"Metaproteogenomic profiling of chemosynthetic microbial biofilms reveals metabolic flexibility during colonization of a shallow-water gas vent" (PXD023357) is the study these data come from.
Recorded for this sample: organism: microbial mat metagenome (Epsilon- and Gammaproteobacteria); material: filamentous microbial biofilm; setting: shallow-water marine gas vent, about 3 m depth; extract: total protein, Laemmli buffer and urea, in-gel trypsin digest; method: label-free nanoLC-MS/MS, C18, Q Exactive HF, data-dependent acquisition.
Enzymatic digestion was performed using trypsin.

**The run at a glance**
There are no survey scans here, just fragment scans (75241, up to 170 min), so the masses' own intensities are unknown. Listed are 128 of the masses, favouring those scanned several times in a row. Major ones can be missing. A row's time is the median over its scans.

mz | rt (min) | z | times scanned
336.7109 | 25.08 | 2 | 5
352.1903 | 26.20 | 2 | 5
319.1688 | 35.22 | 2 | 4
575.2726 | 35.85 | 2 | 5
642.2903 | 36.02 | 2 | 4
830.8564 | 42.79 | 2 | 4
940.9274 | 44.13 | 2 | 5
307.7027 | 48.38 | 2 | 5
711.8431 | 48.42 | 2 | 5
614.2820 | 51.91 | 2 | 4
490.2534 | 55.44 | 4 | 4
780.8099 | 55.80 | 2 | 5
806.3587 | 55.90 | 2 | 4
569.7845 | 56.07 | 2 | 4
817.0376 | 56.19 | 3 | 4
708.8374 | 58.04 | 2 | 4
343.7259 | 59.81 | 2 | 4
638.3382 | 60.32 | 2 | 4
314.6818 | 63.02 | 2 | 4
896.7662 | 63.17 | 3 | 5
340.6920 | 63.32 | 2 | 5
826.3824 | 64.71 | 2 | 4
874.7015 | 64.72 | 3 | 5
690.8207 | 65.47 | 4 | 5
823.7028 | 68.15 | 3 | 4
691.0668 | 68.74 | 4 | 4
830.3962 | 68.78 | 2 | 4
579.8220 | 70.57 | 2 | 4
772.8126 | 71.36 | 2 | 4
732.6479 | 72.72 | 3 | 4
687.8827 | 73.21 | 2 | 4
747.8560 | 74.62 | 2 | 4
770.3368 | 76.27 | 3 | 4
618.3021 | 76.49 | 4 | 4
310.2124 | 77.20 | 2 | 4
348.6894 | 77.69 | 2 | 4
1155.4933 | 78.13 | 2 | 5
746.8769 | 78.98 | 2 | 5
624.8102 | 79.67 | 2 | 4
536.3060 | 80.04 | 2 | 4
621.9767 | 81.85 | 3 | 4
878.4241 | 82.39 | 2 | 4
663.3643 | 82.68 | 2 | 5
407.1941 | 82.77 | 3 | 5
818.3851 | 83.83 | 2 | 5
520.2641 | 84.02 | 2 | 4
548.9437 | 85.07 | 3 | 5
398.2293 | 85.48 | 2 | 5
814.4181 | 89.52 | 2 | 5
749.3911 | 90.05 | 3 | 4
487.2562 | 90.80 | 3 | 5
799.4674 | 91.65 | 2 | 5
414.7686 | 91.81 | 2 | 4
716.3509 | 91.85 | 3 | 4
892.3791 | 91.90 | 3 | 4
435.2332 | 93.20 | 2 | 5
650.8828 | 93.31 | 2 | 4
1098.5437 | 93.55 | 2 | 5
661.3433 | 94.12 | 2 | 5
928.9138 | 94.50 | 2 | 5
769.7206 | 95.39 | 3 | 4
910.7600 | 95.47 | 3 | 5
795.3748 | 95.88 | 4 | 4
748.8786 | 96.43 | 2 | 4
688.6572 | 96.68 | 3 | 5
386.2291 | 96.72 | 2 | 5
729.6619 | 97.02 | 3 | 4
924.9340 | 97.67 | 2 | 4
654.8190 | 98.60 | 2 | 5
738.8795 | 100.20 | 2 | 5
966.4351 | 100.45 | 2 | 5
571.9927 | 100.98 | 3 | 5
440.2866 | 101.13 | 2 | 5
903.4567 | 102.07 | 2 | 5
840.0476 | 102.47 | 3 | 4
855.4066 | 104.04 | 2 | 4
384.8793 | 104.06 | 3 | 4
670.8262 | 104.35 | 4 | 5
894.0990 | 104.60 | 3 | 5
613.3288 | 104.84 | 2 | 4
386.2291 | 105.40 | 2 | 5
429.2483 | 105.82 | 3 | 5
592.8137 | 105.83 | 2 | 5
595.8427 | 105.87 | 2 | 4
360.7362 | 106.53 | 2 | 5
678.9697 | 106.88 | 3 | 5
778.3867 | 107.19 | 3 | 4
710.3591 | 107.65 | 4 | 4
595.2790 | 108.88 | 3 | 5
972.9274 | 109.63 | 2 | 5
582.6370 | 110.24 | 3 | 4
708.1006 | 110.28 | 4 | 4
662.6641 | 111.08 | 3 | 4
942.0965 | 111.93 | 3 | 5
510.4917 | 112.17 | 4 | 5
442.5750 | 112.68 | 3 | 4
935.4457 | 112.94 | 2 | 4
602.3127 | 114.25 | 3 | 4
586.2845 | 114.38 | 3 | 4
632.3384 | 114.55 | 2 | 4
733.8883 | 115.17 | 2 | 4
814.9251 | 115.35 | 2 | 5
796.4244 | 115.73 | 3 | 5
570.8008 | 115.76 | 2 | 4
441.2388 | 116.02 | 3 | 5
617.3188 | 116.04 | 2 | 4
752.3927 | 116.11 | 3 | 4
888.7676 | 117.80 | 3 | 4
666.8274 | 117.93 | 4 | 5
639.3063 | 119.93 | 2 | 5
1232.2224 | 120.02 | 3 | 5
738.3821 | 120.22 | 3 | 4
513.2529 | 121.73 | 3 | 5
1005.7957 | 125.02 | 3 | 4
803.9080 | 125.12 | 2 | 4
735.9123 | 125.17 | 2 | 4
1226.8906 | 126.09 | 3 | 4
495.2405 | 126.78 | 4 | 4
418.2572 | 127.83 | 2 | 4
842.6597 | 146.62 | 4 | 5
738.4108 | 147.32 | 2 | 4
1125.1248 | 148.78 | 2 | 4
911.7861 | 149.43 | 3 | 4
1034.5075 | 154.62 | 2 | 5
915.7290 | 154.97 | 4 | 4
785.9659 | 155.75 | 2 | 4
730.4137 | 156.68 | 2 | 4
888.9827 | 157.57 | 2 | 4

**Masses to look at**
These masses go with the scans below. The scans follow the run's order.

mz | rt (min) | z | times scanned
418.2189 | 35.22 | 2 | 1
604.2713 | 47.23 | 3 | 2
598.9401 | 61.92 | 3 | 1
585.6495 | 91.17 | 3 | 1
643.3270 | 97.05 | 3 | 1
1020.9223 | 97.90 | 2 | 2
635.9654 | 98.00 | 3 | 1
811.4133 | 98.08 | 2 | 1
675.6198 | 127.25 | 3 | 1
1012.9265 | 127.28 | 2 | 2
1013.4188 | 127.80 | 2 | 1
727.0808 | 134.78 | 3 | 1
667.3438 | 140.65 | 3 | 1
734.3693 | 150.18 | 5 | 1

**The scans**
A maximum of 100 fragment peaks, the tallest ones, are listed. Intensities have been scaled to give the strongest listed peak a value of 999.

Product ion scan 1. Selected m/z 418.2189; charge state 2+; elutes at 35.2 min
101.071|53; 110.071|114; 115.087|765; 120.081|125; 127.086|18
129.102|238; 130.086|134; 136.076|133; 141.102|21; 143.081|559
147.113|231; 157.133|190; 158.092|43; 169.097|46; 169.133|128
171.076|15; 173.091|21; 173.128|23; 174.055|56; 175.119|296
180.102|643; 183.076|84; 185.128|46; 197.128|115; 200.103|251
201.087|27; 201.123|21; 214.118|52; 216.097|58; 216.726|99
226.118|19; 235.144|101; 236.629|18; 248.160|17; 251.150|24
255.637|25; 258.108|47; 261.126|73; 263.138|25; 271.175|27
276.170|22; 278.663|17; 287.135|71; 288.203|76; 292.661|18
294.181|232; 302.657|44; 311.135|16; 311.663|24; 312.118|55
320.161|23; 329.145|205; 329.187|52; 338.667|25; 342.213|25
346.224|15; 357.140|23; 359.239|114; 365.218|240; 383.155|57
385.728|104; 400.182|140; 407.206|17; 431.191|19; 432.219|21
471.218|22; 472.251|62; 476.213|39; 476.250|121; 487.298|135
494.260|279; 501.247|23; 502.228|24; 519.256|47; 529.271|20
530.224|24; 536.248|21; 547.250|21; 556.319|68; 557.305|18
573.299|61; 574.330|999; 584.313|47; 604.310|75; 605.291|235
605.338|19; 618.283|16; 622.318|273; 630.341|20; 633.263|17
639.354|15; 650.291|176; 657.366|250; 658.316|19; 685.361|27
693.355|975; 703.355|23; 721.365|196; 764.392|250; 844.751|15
Explained peaks:
693.36  y6
115.09  a2
143.08  b2
494.26  y4
622.32  y5
200.10  internal-AQ
764.39  y7
365.22  y3
129.10  y1-H2O
605.29  y5-NH3
294.18  y2
147.11  y1
329.15  internal-AQE
400.18  internal-AAQE
130.09  y1-NH3
120.08  immonium F
476.25  y4-H2O
183.08  internal-EA-H2O
604.31  y5-H2O
101.07  immonium Q
214.12  b3
258.11  internal-QE
302.66  y5-H2O++
476.21  internal-QEAF
201.09  internal-EA
338.67  y6-NH3++
311.66  y5++
276.17  y2-H2O
471.22  b5
173.09  internal-EA-CO
311.14  internal-AQE-H2O
Candidates, best first:
#1 AAAQEAFK, 0.99

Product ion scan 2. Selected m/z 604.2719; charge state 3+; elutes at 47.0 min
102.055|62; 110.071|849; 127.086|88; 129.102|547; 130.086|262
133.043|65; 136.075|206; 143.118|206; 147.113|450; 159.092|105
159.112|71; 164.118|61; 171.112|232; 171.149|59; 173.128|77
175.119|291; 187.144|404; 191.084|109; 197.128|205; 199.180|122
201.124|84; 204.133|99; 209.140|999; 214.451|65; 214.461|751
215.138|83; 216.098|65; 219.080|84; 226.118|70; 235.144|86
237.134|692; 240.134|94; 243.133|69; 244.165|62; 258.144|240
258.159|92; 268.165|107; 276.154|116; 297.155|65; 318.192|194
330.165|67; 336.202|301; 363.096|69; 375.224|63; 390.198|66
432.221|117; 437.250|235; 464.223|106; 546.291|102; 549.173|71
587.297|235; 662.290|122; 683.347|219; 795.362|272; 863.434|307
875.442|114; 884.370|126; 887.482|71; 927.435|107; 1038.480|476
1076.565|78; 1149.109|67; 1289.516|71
Explained peaks:
209.14  a2
110.07  immonium H
237.13  b2
129.10  y1-H2O
147.11  y1
863.43  y8-CH4SO
336.20  b3
130.09  y1-NH3
258.14  y2-H2O
683.35  y6
318.19  b3-H2O
884.37  b7
432.22  y8-CH4SO++
276.15  y2
927.44  y8
464.22  y8++
159.09  immonium W
546.29  y5
549.17  internal-WSC[+57.0215]D
1289.52  y11
363.10  internal-SC[+57.0215]D
133.04  immonium C(cam)
375.22  y3
102.06  immonium E
Candidates, best first:
#1 HVVWSC[+57.0215]DPM[+15.9949]HGNVEK, 0.99

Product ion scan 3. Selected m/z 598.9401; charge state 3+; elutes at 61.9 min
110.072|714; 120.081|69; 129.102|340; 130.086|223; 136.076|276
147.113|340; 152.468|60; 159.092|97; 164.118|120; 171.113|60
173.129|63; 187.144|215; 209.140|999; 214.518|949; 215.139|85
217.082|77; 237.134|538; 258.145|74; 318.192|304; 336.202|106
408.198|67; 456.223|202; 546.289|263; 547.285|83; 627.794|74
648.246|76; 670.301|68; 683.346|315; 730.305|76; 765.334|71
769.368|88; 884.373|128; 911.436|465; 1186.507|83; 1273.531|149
Against scan 2, the neutral mass is about 16.00 Da lighter. Recurring here: scan 2's b2, b3, b7, y1, y5 and y6. Moved by the same mass, divided by the ion's charge: that scan's y8 to 911.44, y8++ to 456.22, y11 to 1273.53.
Explained peaks:
209.14  a2
110.07  immonium H
237.13  b2
911.44  y8
147.11  y1
129.10  y1-H2O
683.35  y6
318.19  b3-H2O
546.29  y5
130.09  y1-NH3
456.22  y8++
1273.53  y11
884.37  b7
336.20  b3
159.09  immonium W
1186.51  y10
730.31  y12++
258.15  y2-H2O
408.20  internal-HGNV
Candidates, best first:
#1 HVVWSC[+57.0215]DPMHGNVEK, 0.99

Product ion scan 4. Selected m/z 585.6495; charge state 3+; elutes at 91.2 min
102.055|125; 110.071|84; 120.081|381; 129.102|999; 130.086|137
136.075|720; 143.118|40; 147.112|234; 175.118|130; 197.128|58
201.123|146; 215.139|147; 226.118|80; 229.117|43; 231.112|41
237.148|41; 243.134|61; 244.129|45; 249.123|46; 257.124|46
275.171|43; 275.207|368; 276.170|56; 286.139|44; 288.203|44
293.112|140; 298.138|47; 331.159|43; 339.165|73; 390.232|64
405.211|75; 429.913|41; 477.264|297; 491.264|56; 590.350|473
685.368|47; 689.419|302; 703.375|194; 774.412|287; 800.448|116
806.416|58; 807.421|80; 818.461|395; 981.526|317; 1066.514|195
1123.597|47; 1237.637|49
Explained peaks:
129.10  y1-H2O
136.08  immonium Y
590.35  y5
818.46  y7
120.08  immonium F
275.21  y2
981.53  y8
689.42  y6
477.26  y4
774.41  b7
147.11  y1
1066.51  b9
703.38  b6
215.14  internal-EI-CO
201.12  internal-LS
293.11  internal-YE
130.09  y1-NH3
102.06  immonium E
800.45  y7-H2O
405.21  b3
390.23  y3
243.13  internal-EI
491.26  y8++
276.17  b2
1237.64  y11
1123.60  y10
685.37  b6-H2O
257.12  internal-NAA
244.13  internal-DK
229.12  internal-EV
331.16  internal-SDK
Candidates, best first:
#1 FKEINAAYEVLSDKK, 0.99

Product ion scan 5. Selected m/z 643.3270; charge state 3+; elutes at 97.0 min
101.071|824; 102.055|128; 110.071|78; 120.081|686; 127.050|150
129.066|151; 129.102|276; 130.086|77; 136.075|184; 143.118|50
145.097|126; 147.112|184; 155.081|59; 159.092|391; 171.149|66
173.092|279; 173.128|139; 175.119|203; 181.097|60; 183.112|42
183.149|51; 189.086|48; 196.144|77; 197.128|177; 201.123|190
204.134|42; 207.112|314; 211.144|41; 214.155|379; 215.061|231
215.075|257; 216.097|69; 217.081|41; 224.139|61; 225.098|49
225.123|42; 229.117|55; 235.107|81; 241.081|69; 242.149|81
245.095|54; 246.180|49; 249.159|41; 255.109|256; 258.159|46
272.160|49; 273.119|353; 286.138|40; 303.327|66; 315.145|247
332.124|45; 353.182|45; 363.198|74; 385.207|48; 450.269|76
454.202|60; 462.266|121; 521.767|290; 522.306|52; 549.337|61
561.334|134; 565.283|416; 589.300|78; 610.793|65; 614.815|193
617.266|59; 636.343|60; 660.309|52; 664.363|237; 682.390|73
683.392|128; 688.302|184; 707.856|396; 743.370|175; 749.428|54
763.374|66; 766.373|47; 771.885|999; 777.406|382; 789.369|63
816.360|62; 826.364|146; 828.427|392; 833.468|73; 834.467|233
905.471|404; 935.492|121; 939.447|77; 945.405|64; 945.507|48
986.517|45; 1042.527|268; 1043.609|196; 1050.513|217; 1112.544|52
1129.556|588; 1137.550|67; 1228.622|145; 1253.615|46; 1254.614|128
Explained peaks:
771.89  y14++
101.07  immonium Q
1129.56  y10
565.28  y10++
905.47  y8
707.86  y12++
828.43  y15++
159.09  immonium W
777.41  y7
214.16  internal-QI-CO
273.12  b3
521.77  y9++
1042.53  y9
255.11  b3-H2O
315.15  internal-GAW
175.12  y1
614.82  y11++
201.12  internal-VT
743.37  y13++
129.07  internal-GA
127.05  b2-H2O
1228.62  y11
173.13  internal-VT-CO
561.33  y5
102.06  immonium E
462.27  y4
242.15  internal-QI
110.07  immonium H
363.20  y3
216.10  internal-SQ
763.37  y14-NH3++
610.79  b12-H2O++
229.12  internal-EV
225.10  internal-SH
189.09  internal-TS
183.11  internal-VT-H2O
217.08  internal-SE
Candidates, best first:
#1 GSQIGAWVSHQSEVVTSR, 0.99

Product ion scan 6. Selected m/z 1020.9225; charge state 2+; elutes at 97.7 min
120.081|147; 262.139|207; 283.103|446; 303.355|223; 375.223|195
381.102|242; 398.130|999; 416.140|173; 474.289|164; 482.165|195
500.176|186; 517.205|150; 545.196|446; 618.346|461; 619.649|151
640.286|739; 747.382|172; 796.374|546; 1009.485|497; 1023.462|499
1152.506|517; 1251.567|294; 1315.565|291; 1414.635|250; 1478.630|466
Explained peaks:
398.13  b4-H2O
1152.51  y10
1023.46  y9
1478.63  y12
618.35  y6
283.10  b3-H2O
545.20  b5-H2O
1251.57  y11-CH4SO
1315.57  y11
1414.64  y12-CH4SO
262.14  y2
375.22  y3
416.14  b4
747.38  y7
474.29  y4
120.08  immonium F
Candidates, best first:
#1 EGNDFYYEM[+15.9949]EESGVLDK, 0.99

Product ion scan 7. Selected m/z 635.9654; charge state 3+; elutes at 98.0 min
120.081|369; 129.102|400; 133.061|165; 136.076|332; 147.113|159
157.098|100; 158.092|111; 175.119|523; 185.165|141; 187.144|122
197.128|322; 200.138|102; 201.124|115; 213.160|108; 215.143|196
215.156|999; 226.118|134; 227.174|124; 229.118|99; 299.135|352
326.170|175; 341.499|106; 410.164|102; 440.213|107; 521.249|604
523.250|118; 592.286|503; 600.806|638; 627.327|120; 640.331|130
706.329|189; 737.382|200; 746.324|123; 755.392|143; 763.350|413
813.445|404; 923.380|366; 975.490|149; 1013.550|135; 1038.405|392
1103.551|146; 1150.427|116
Explained peaks:
521.25  y5
175.12  y1
592.29  y6
763.35  y8
1038.41  y10
923.38  y9
299.14  internal-PSN
197.13  b2-H2O
737.38  b7-H2O
706.33  y7
326.17  b3-H2O
755.39  b7
640.33  internal-PSNILD
227.17  internal-IL
746.32  y8-NH3
187.14  a2
201.12  internal-LD-CO
158.09  y1-NH3
229.12  internal-LD
Candidates, best first:
#1 LTEPSNILDC[+57.0215]GNAGTGMR, 0.99

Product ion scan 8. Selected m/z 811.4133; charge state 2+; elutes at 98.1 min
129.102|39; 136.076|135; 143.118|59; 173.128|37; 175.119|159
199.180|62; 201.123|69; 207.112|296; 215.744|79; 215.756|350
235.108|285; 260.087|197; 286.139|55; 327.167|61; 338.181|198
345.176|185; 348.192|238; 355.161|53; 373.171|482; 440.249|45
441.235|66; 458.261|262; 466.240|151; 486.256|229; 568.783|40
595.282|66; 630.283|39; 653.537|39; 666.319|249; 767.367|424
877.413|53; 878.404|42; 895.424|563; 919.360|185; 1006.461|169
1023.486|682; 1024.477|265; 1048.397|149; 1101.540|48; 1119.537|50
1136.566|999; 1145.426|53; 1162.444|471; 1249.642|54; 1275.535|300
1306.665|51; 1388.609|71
Explained peaks:
1136.57  y9
1023.49  y8
895.42  y7
373.17  b4
767.37  y6
458.26  a5
666.32  y5
486.26  b5
338.18  y2
260.09  internal-SDG
345.18  a4
1006.46  y8-NH3
175.12  y1
466.24  y3
136.08  immonium Y
201.12  b2
595.28  y4
286.14  internal-DGI
1249.64  y10
877.41  y7-H2O
355.16  b4-H2O
1306.67  y11
1119.54  y9-NH3
878.40  y7-NH3
568.78  y9++
173.13  a2
Candidates, best first:
#1 ISDGILQQTAEQYR, 0.99
Looks chimeric with: AYLLNEC[+57.0215]EYEYR (2+), giving b2 235.11, b3 348.19, y4 630.28, y6 919.36, y7 1048.40, y8 1162.44, y9 1275.54, y10 1388.61

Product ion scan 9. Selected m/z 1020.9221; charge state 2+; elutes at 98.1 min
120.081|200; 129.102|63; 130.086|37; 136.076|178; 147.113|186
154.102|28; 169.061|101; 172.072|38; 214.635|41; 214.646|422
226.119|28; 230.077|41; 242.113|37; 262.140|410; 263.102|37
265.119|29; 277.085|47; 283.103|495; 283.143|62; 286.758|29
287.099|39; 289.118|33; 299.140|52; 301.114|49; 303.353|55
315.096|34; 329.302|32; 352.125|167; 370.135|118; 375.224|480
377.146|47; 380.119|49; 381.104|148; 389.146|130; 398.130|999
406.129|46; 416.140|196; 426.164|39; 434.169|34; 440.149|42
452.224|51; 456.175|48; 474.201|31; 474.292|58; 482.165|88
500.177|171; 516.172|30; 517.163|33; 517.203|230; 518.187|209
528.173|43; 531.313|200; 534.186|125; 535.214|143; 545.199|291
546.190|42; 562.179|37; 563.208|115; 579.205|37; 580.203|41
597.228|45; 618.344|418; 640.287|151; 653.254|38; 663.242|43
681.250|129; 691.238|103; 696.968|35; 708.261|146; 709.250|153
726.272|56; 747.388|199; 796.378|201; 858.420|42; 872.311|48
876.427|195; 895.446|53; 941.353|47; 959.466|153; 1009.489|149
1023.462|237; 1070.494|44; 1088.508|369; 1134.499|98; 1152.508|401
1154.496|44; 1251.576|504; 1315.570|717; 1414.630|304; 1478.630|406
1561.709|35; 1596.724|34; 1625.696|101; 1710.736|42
The same precursor as scan 6 and at about the same time. Recurring here: scan 6's y3, y4, y6, y7, y9, y10, y11 and y12.
Explained peaks:
398.13  b4-H2O
1315.57  y11
1251.58  y11-CH4SO
283.10  b3-H2O
375.22  y3
618.34  y6
262.14  y2
1478.63  y12
1152.51  y10
1088.51  y10-CH4SO
1414.63  y12-CH4SO
545.20  b5-H2O
1023.46  y9
531.31  y5
120.08  immonium F
747.39  y7
416.14  b4
876.43  y8
147.11  y1
136.08  immonium Y
959.47  y9-CH4SO
709.25  b6-NH3
708.26  b6-H2O
535.21  a5
563.21  b5
169.06  b2-H2O
1625.70  y13
1134.50  y10-H2O
129.10  y1-H2O
474.29  y4
726.27  b6
301.11  b3
872.31  b7-NH3
456.18  internal-YYE
277.09  internal-EM[+15.9949]
377.15  internal-NDF
406.13  internal-EM[+15.9949]E
858.42  y8-H2O
440.15  internal-YEM[+15.9949]
230.08  internal-ND
287.10  internal-GND
426.16  internal-DFY
172.07  internal-GN
263.10  internal-DF
130.09  y1-NH3
1561.71  y13-CH4SO
434.17  internal-GNDF
474.20  internal-FYY
Candidates, best first:
#1 EGNDFYYEM[+15.9949]EESGVLDK, 0.99

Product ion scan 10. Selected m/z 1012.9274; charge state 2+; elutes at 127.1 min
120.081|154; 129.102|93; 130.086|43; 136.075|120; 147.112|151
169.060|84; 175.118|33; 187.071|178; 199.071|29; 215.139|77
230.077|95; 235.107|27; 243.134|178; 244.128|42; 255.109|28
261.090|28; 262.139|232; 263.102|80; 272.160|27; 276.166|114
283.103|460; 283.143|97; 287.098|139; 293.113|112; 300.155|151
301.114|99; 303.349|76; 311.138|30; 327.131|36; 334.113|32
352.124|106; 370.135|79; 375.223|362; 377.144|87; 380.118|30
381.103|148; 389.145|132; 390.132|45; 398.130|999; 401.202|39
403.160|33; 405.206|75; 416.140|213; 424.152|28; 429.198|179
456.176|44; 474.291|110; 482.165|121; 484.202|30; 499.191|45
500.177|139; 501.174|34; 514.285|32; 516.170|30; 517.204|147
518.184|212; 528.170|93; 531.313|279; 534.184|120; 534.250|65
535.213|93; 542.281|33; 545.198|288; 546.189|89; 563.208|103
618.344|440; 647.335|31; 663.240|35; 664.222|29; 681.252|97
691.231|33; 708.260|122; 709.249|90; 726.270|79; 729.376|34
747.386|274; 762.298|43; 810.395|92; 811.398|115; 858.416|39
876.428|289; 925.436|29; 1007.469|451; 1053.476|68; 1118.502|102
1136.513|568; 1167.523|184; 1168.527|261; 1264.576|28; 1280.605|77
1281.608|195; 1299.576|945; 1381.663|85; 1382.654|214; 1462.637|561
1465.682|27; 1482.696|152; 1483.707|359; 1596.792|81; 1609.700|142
Compared with scan 9, this peptide measures about 15.99 Da lighter. Shared peaks include scan 9's y1, y2, y3, y4, y5, y6, y7 and y8. Shifted by that mass: scan 9's y9 to 1007.47, y10 to 1136.51, y11 to 1299.58, y12 to 1462.64, y13 to 1609.70.
Explained peaks:
398.13  b4-H2O
1299.58  y11
1136.51  y10
1462.64  y12
283.10  b3-H2O
1007.47  y9
618.34  y6
375.22  y3
876.43  y8
545.20  b5-H2O
531.31  y5
747.39  y7
262.14  y2
416.14  b4
187.07  b2
120.08  immonium F
147.11  y1
1609.70  y13
287.10  internal-GND
708.26  b6-H2O
136.08  immonium Y
293.11  internal-YE
474.29  y4
563.21  b5
1118.50  y10-H2O
301.11  b3
283.14  internal-FY-CO
230.08  internal-ND
129.10  y1-H2O
535.21  a5
709.25  b6-NH3
377.14  internal-NDF
169.06  b2-H2O
263.10  internal-DF
726.27  b6
390.13  internal-EME
456.18  internal-YYE
130.09  y1-NH3
244.13  y2-H2O
858.42  y8-H2O
327.13  internal-YY
729.38  y7-H2O
514.29  y5-NH3
311.14  internal-FY
424.15  internal-YEM
261.09  internal-EM
235.11  internal-DF-CO
Candidates, best first:
#1 EGNDFYYEMEESGVLDK, 0.99

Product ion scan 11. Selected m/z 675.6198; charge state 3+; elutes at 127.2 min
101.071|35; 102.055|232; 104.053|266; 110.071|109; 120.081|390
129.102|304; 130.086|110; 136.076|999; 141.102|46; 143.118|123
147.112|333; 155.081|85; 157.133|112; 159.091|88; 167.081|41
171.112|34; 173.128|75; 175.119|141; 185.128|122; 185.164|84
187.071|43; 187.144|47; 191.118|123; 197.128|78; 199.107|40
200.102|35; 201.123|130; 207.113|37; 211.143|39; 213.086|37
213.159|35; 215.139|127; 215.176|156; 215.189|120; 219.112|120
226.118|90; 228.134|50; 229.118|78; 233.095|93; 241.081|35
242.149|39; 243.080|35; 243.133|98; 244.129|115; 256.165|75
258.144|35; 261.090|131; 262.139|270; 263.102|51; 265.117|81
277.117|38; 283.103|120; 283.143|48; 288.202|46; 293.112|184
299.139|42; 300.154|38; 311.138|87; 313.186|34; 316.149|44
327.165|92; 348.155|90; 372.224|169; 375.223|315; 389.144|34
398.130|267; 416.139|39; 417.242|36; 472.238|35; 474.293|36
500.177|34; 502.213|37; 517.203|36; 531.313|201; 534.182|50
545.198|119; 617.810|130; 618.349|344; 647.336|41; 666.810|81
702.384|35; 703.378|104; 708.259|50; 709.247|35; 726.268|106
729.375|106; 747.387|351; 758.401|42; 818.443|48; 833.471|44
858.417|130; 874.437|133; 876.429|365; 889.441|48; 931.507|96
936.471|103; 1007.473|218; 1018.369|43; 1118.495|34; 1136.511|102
Same neutral mass as scan 10, in a different charge state and at about the same time. Recurring here: scan 10's y3, y4, y5, y6, y7, y8, y9 and y10.
Explained peaks:
136.08  immonium Y
120.08  immonium F
876.43  y8
747.39  y7
618.35  y6
147.11  y1
375.22  y3
129.10  y1-H2O
262.14  y2
398.13  b4-H2O
104.05  immonium M
102.06  a1
1007.47  y9
531.31  y5
293.11  internal-YE
261.09  internal-EM
858.42  y8-H2O
201.12  internal-LD-CO
283.10  b3-H2O
545.20  b5-H2O
244.13  y2-H2O
130.09  y1-NH3
729.38  y7-H2O
726.27  b6
1136.51  y10
233.10  internal-EM-CO
311.14  internal-FY
185.16  internal-VL-CO
265.12  internal-YE-CO
229.12  internal-LD
263.10  internal-DF
708.26  b6-H2O
283.14  internal-FY-CO
187.07  b2
1018.37  b8
416.14  b4
474.29  y4
213.16  internal-VL
709.25  b6-NH3
243.08  internal-EM-H2O
1118.50  y10-H2O
Candidates, best first:
#1 EGNDFYYEMEESGVLDK, 0.99

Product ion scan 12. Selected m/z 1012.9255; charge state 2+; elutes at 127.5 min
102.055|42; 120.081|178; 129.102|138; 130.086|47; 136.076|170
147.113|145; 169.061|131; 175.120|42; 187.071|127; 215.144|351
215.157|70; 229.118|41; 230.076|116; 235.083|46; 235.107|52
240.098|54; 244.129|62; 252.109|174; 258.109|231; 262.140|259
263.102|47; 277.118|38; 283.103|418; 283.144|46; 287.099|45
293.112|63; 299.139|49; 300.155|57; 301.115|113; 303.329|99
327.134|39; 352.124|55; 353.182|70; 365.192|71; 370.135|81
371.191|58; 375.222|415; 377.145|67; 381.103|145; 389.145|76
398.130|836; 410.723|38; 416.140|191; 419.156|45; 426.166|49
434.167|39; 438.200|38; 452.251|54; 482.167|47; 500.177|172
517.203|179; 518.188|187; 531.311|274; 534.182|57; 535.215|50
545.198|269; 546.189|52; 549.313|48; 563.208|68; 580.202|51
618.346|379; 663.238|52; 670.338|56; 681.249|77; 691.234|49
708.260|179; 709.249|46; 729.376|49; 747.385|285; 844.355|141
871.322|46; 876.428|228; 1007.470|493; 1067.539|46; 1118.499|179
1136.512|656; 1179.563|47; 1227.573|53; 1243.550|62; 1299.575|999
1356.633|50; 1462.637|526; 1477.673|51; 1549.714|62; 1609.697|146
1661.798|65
Same neutral mass as scan 11, at another charge and at about the same time. Recurring here: scan 11's y2, y3, y5, y6, y7, y8, y9 and y10.
Explained peaks:
1299.58  y11
398.13  b4-H2O
1136.51  y10
1462.64  y12
1007.47  y9
283.10  b3-H2O
375.22  y3
618.35  y6
747.39  y7
531.31  y5
545.20  b5-H2O
262.14  y2
876.43  y8
416.14  b4
708.26  b6-H2O
1118.50  y10-H2O
120.08  immonium F
136.08  immonium Y
1609.70  y13
147.11  y1
129.10  y1-H2O
169.06  b2-H2O
187.07  b2
230.08  internal-ND
301.12  b3
563.21  b5
377.15  internal-NDF
293.11  internal-YE
244.13  y2-H2O
235.11  internal-DF-CO
535.22  a5
729.38  y7-H2O
299.14  internal-YY-CO
426.17  internal-DFY
263.10  internal-DF
130.09  y1-NH3
871.32  b7-H2O
709.25  b6-NH3
287.10  internal-GND
102.06  a1
229.12  internal-LD
434.17  internal-GNDF
327.13  internal-YY
Candidates, best first:
#1 EGNDFYYEMEESGVLDK, 0.99

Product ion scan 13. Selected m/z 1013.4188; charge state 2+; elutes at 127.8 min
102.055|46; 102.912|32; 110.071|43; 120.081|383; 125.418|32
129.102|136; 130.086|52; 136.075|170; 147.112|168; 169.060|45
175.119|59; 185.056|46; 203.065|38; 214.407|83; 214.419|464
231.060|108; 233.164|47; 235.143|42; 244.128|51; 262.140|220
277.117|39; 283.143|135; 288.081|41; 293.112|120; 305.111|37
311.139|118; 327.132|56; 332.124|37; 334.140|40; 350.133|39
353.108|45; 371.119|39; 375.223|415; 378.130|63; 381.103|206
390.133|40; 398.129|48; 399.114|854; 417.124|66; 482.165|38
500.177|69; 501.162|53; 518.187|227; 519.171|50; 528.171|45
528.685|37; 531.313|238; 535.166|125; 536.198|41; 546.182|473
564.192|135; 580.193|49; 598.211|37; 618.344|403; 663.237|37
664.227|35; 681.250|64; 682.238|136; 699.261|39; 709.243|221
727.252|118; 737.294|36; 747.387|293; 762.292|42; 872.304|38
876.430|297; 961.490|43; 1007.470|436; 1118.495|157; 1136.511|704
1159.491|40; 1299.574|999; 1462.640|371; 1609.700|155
Against scan 10, the neutral mass is about 0.98 Da heavier. Shared peaks include that scan's y6, y7, y8, y9, y10, y11, y12 and y13. Moved by the same mass: scan 10's b4 to 417.12, b5 to 564.19, b6 to 727.25.
Explained peaks:
1299.57  y11
399.11  b4-H2O
1136.51  y10
546.18  b5-H2O
1007.47  y9
375.22  y3
618.34  y6
120.08  immonium F
1462.64  y12
876.43  y8
747.39  y7
531.31  y5
709.24  b6-H2O
262.14  y2
136.08  immonium Y
147.11  y1
1118.50  y10-H2O
1609.70  y13
129.10  y1-H2O
283.14  internal-FY-CO
564.19  b5
293.11  internal-YE
311.14  internal-FY
727.25  b6
231.06  internal-N[+0.9840]D
417.12  b4
378.13  internal-N[+0.9840]DF
327.13  internal-YY
130.09  y1-NH3
244.13  y2-H2O
519.17  internal-EMEE
102.06  a1
169.06  b2-H2O
288.08  internal-GN[+0.9840]D
536.20  a5
390.13  internal-EME
699.26  a6
203.07  internal-N[+0.9840]D-CO
872.30  b7-H2O
Candidates, best first:
#1 EGN[+0.9840]DFYYEMEESGVLDK, 0.98

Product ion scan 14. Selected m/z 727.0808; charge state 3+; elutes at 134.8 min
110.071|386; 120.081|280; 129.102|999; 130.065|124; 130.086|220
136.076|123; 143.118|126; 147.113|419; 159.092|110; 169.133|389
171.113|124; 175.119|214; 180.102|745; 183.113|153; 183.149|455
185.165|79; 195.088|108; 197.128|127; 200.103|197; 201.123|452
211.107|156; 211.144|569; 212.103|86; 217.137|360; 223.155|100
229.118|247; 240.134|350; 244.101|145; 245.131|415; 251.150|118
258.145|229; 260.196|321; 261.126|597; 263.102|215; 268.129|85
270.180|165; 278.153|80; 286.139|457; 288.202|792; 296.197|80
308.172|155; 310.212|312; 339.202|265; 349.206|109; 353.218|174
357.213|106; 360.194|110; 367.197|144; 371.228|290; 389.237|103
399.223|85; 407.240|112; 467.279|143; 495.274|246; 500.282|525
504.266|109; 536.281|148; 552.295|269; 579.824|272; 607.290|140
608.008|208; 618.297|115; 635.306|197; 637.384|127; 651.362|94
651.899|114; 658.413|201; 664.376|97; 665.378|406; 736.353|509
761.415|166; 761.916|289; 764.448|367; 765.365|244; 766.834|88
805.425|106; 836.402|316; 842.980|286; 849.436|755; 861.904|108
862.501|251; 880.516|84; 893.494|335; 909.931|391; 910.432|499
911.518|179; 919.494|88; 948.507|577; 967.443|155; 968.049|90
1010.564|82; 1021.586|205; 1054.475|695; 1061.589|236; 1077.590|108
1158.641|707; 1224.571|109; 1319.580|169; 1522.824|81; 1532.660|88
Explained peaks:
129.10  y1-H2O
849.44  y7
1158.64  y10
948.51  y8
736.35  y6
147.11  y1
245.13  b2
665.38  b6
110.07  immonium H
764.45  b7
217.14  a2
893.49  b8
260.20  y2
310.21  internal-PIV
371.23  y3-H2O
842.98  y15++
579.82  y10++
552.30  b5
339.20  internal-VEK-H2O
495.27  b4
1061.59  y9
130.09  y1-NH3
608.01  y16+++
1021.59  b9
635.31  y5
911.52  y16++
270.18  internal-GLV
308.17  internal-IHG
467.28  a4
637.38  a6
407.24  internal-HGLV
504.27  y4
357.21  internal-VEK
389.24  y3
968.05  y17++
399.22  internal-GLVE
Candidates, best first:
#1 LMIHGLVEKPIVLTMDELK, 0.99

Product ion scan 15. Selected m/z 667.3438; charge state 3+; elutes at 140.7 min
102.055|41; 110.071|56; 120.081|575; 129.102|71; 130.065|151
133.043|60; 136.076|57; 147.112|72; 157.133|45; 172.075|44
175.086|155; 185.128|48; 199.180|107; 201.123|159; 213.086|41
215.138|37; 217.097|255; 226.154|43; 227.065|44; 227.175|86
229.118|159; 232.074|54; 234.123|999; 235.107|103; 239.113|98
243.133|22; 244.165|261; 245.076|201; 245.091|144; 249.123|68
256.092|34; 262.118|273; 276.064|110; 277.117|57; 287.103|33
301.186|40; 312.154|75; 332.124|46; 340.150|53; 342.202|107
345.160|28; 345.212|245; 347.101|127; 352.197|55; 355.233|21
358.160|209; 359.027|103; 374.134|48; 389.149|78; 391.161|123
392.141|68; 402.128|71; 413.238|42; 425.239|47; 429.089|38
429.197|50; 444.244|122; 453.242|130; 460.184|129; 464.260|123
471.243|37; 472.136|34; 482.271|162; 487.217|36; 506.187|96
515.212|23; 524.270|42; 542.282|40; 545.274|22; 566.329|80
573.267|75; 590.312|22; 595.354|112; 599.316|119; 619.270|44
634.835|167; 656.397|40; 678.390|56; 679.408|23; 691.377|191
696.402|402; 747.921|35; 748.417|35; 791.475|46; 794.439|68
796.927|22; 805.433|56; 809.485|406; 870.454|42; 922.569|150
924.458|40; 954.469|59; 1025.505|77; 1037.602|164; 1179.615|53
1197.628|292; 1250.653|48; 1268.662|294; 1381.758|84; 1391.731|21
Explained peaks:
234.12  a2
120.08  immonium F
809.49  y7
696.40  y6
1268.66  y11
1197.63  y10
262.12  b2
244.17  y2
345.21  y3
358.16  internal-EDI
245.08  internal-ED
691.38  y12++
634.84  y11++
1037.60  y9
482.27  y4
201.12  internal-DI-CO
229.12  internal-DI
922.57  y8
245.09  b2-NH3
453.24  internal-TIHT
460.18  internal-LAC[+57.0215]D
347.10  internal-AC[+57.0215]D
464.26  y4-H2O
391.16  b3
599.32  y10++
595.35  y5
276.06  internal-C[+57.0215]D
199.18  internal-IL-CO
342.20  internal-DIL
239.11  internal-HT
506.19  b4
227.18  internal-IL
1381.76  y12
389.15  internal-C[+57.0215]DI
147.11  y1
129.10  y1-H2O
392.14  internal-FED
249.12  internal-FE-CO
133.04  immonium C(cam)
277.12  internal-FE
110.07  immonium H
805.43  y14++
678.39  y6-H2O
352.20  internal-TIH
232.07  internal-AC[+57.0215]
1179.62  y10-H2O
340.15  internal-EDI-H2O
185.13  internal-LA
374.13  b3-NH3
1250.65  y11-H2O
791.48  y7-H2O
157.13  internal-LA-CO
619.27  b5
227.07  internal-ED-H2O
226.15  y2-H2O
413.24  internal-DILA
102.06  immonium E
215.14  internal-IT
471.24  internal-EDIL
748.42  y13++ isotope
747.92  y13++
345.16  internal-LAC[+57.0215]
590.31  y10-H2O++
796.93  y14-NH3++
Candidates, best first:
#1 NFEDILAC[+57.0215]DIITIHTPK, 0.99

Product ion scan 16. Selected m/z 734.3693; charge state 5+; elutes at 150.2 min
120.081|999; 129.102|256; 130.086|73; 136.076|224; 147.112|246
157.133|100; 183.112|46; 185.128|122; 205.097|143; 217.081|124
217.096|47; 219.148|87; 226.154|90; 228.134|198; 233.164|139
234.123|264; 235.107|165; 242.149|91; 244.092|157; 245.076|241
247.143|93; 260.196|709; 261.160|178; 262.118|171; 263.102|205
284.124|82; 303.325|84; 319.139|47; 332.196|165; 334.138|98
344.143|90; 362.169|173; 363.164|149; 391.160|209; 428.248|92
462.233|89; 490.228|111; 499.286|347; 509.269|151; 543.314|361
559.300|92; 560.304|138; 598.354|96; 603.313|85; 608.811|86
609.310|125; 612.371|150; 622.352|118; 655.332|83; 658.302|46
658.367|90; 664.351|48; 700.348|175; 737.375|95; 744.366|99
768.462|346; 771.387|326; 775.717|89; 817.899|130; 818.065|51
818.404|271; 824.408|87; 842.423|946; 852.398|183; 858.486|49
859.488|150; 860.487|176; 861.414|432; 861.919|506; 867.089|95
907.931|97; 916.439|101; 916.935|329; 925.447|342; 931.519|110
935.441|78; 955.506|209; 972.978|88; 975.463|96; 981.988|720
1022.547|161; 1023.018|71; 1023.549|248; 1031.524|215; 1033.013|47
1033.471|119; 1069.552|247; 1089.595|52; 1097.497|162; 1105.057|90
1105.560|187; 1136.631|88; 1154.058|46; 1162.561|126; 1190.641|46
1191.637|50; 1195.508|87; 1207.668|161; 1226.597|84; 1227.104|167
Explained peaks:
120.08  immonium F
842.42  b8
981.99  y17++
260.20  y2
861.92  y15++ isotope
861.41  y15++
543.31  y5
768.46  y7
925.45  y16++
916.94  y16-NH3++
771.39  b7
234.12  internal-NF-CO
129.10  y1-H2O
1069.55  b10
147.11  y1
245.08  b2
136.08  immonium Y
1031.52  y18++
391.16  internal-FGAD
955.51  b9
263.10  internal-DF
228.13  internal-LN
1105.56  y19++ isotope
700.35  b6
362.17  internal-DFV
262.12  internal-NF
1227.10  y22++ isotope
235.11  internal-SF
244.09  internal-GAD
509.27  internal-PKPAD
363.16  internal-QSF
205.10  internal-FG
817.90  y14++
1162.56  y20++
609.31  b11++ isotope
217.08  a2
185.13  internal-LA
622.35  internal-PKPADI
931.52  y8
916.44  y16-H2O++
157.13  internal-LA-CO
744.37  y13++
334.14  internal-ADF
867.09  y23+++
247.14  internal-FV
428.25  y4-H2O
242.15  internal-LQ
226.15  internal-PK
344.14  b3
1105.06  y19++
972.98  y17-H2O++
219.15  internal-FV-CO
824.41  b8-H2O
608.81  b11++
1226.60  y22++
284.12  internal-PAD
130.09  y1-NH3
1023.02  y18-NH3++
1089.60  y10
818.07  y22+++
1191.64  y11 isotope
664.35  y12++
319.14  internal-NFG
217.10  internal-SF-H2O
1190.64  y11
1154.06  y20-NH3++
Candidates, best first:
#1 DEVKDLAALNFGADFVLQSFC[+57.0215]HTSAYPKPADIK, 0.99

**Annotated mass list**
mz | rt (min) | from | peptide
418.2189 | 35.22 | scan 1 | AAAQEAFK
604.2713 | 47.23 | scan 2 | HVVWSC[+57.0215]DPM[+15.9949]HGNVEK
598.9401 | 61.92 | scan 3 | HVVWSC[+57.0215]DPMHGNVEK
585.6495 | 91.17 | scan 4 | FKEINAAYEVLSDKK
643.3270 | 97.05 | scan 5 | GSQIGAWVSHQSEVVTSR
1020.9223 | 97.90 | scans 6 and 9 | EGNDFYYEM[+15.9949]EESGVLDK
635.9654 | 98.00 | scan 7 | LTEPSNILDC[+57.0215]GNAGTGMR
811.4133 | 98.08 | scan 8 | ISDGILQQTAEQYR
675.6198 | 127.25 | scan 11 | EGNDFYYEMEESGVLDK
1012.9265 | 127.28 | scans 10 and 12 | EGNDFYYEMEESGVLDK
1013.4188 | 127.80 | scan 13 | EGN[+0.9840]DFYYEMEESGVLDK
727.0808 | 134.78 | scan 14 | LMIHGLVEKPIVLTMDELK
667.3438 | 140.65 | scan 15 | NFEDILAC[+57.0215]DIITIHTPK
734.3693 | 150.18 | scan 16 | DEVKDLAALNFGADFVLQSFC[+57.0215]HTSAYPKPADIK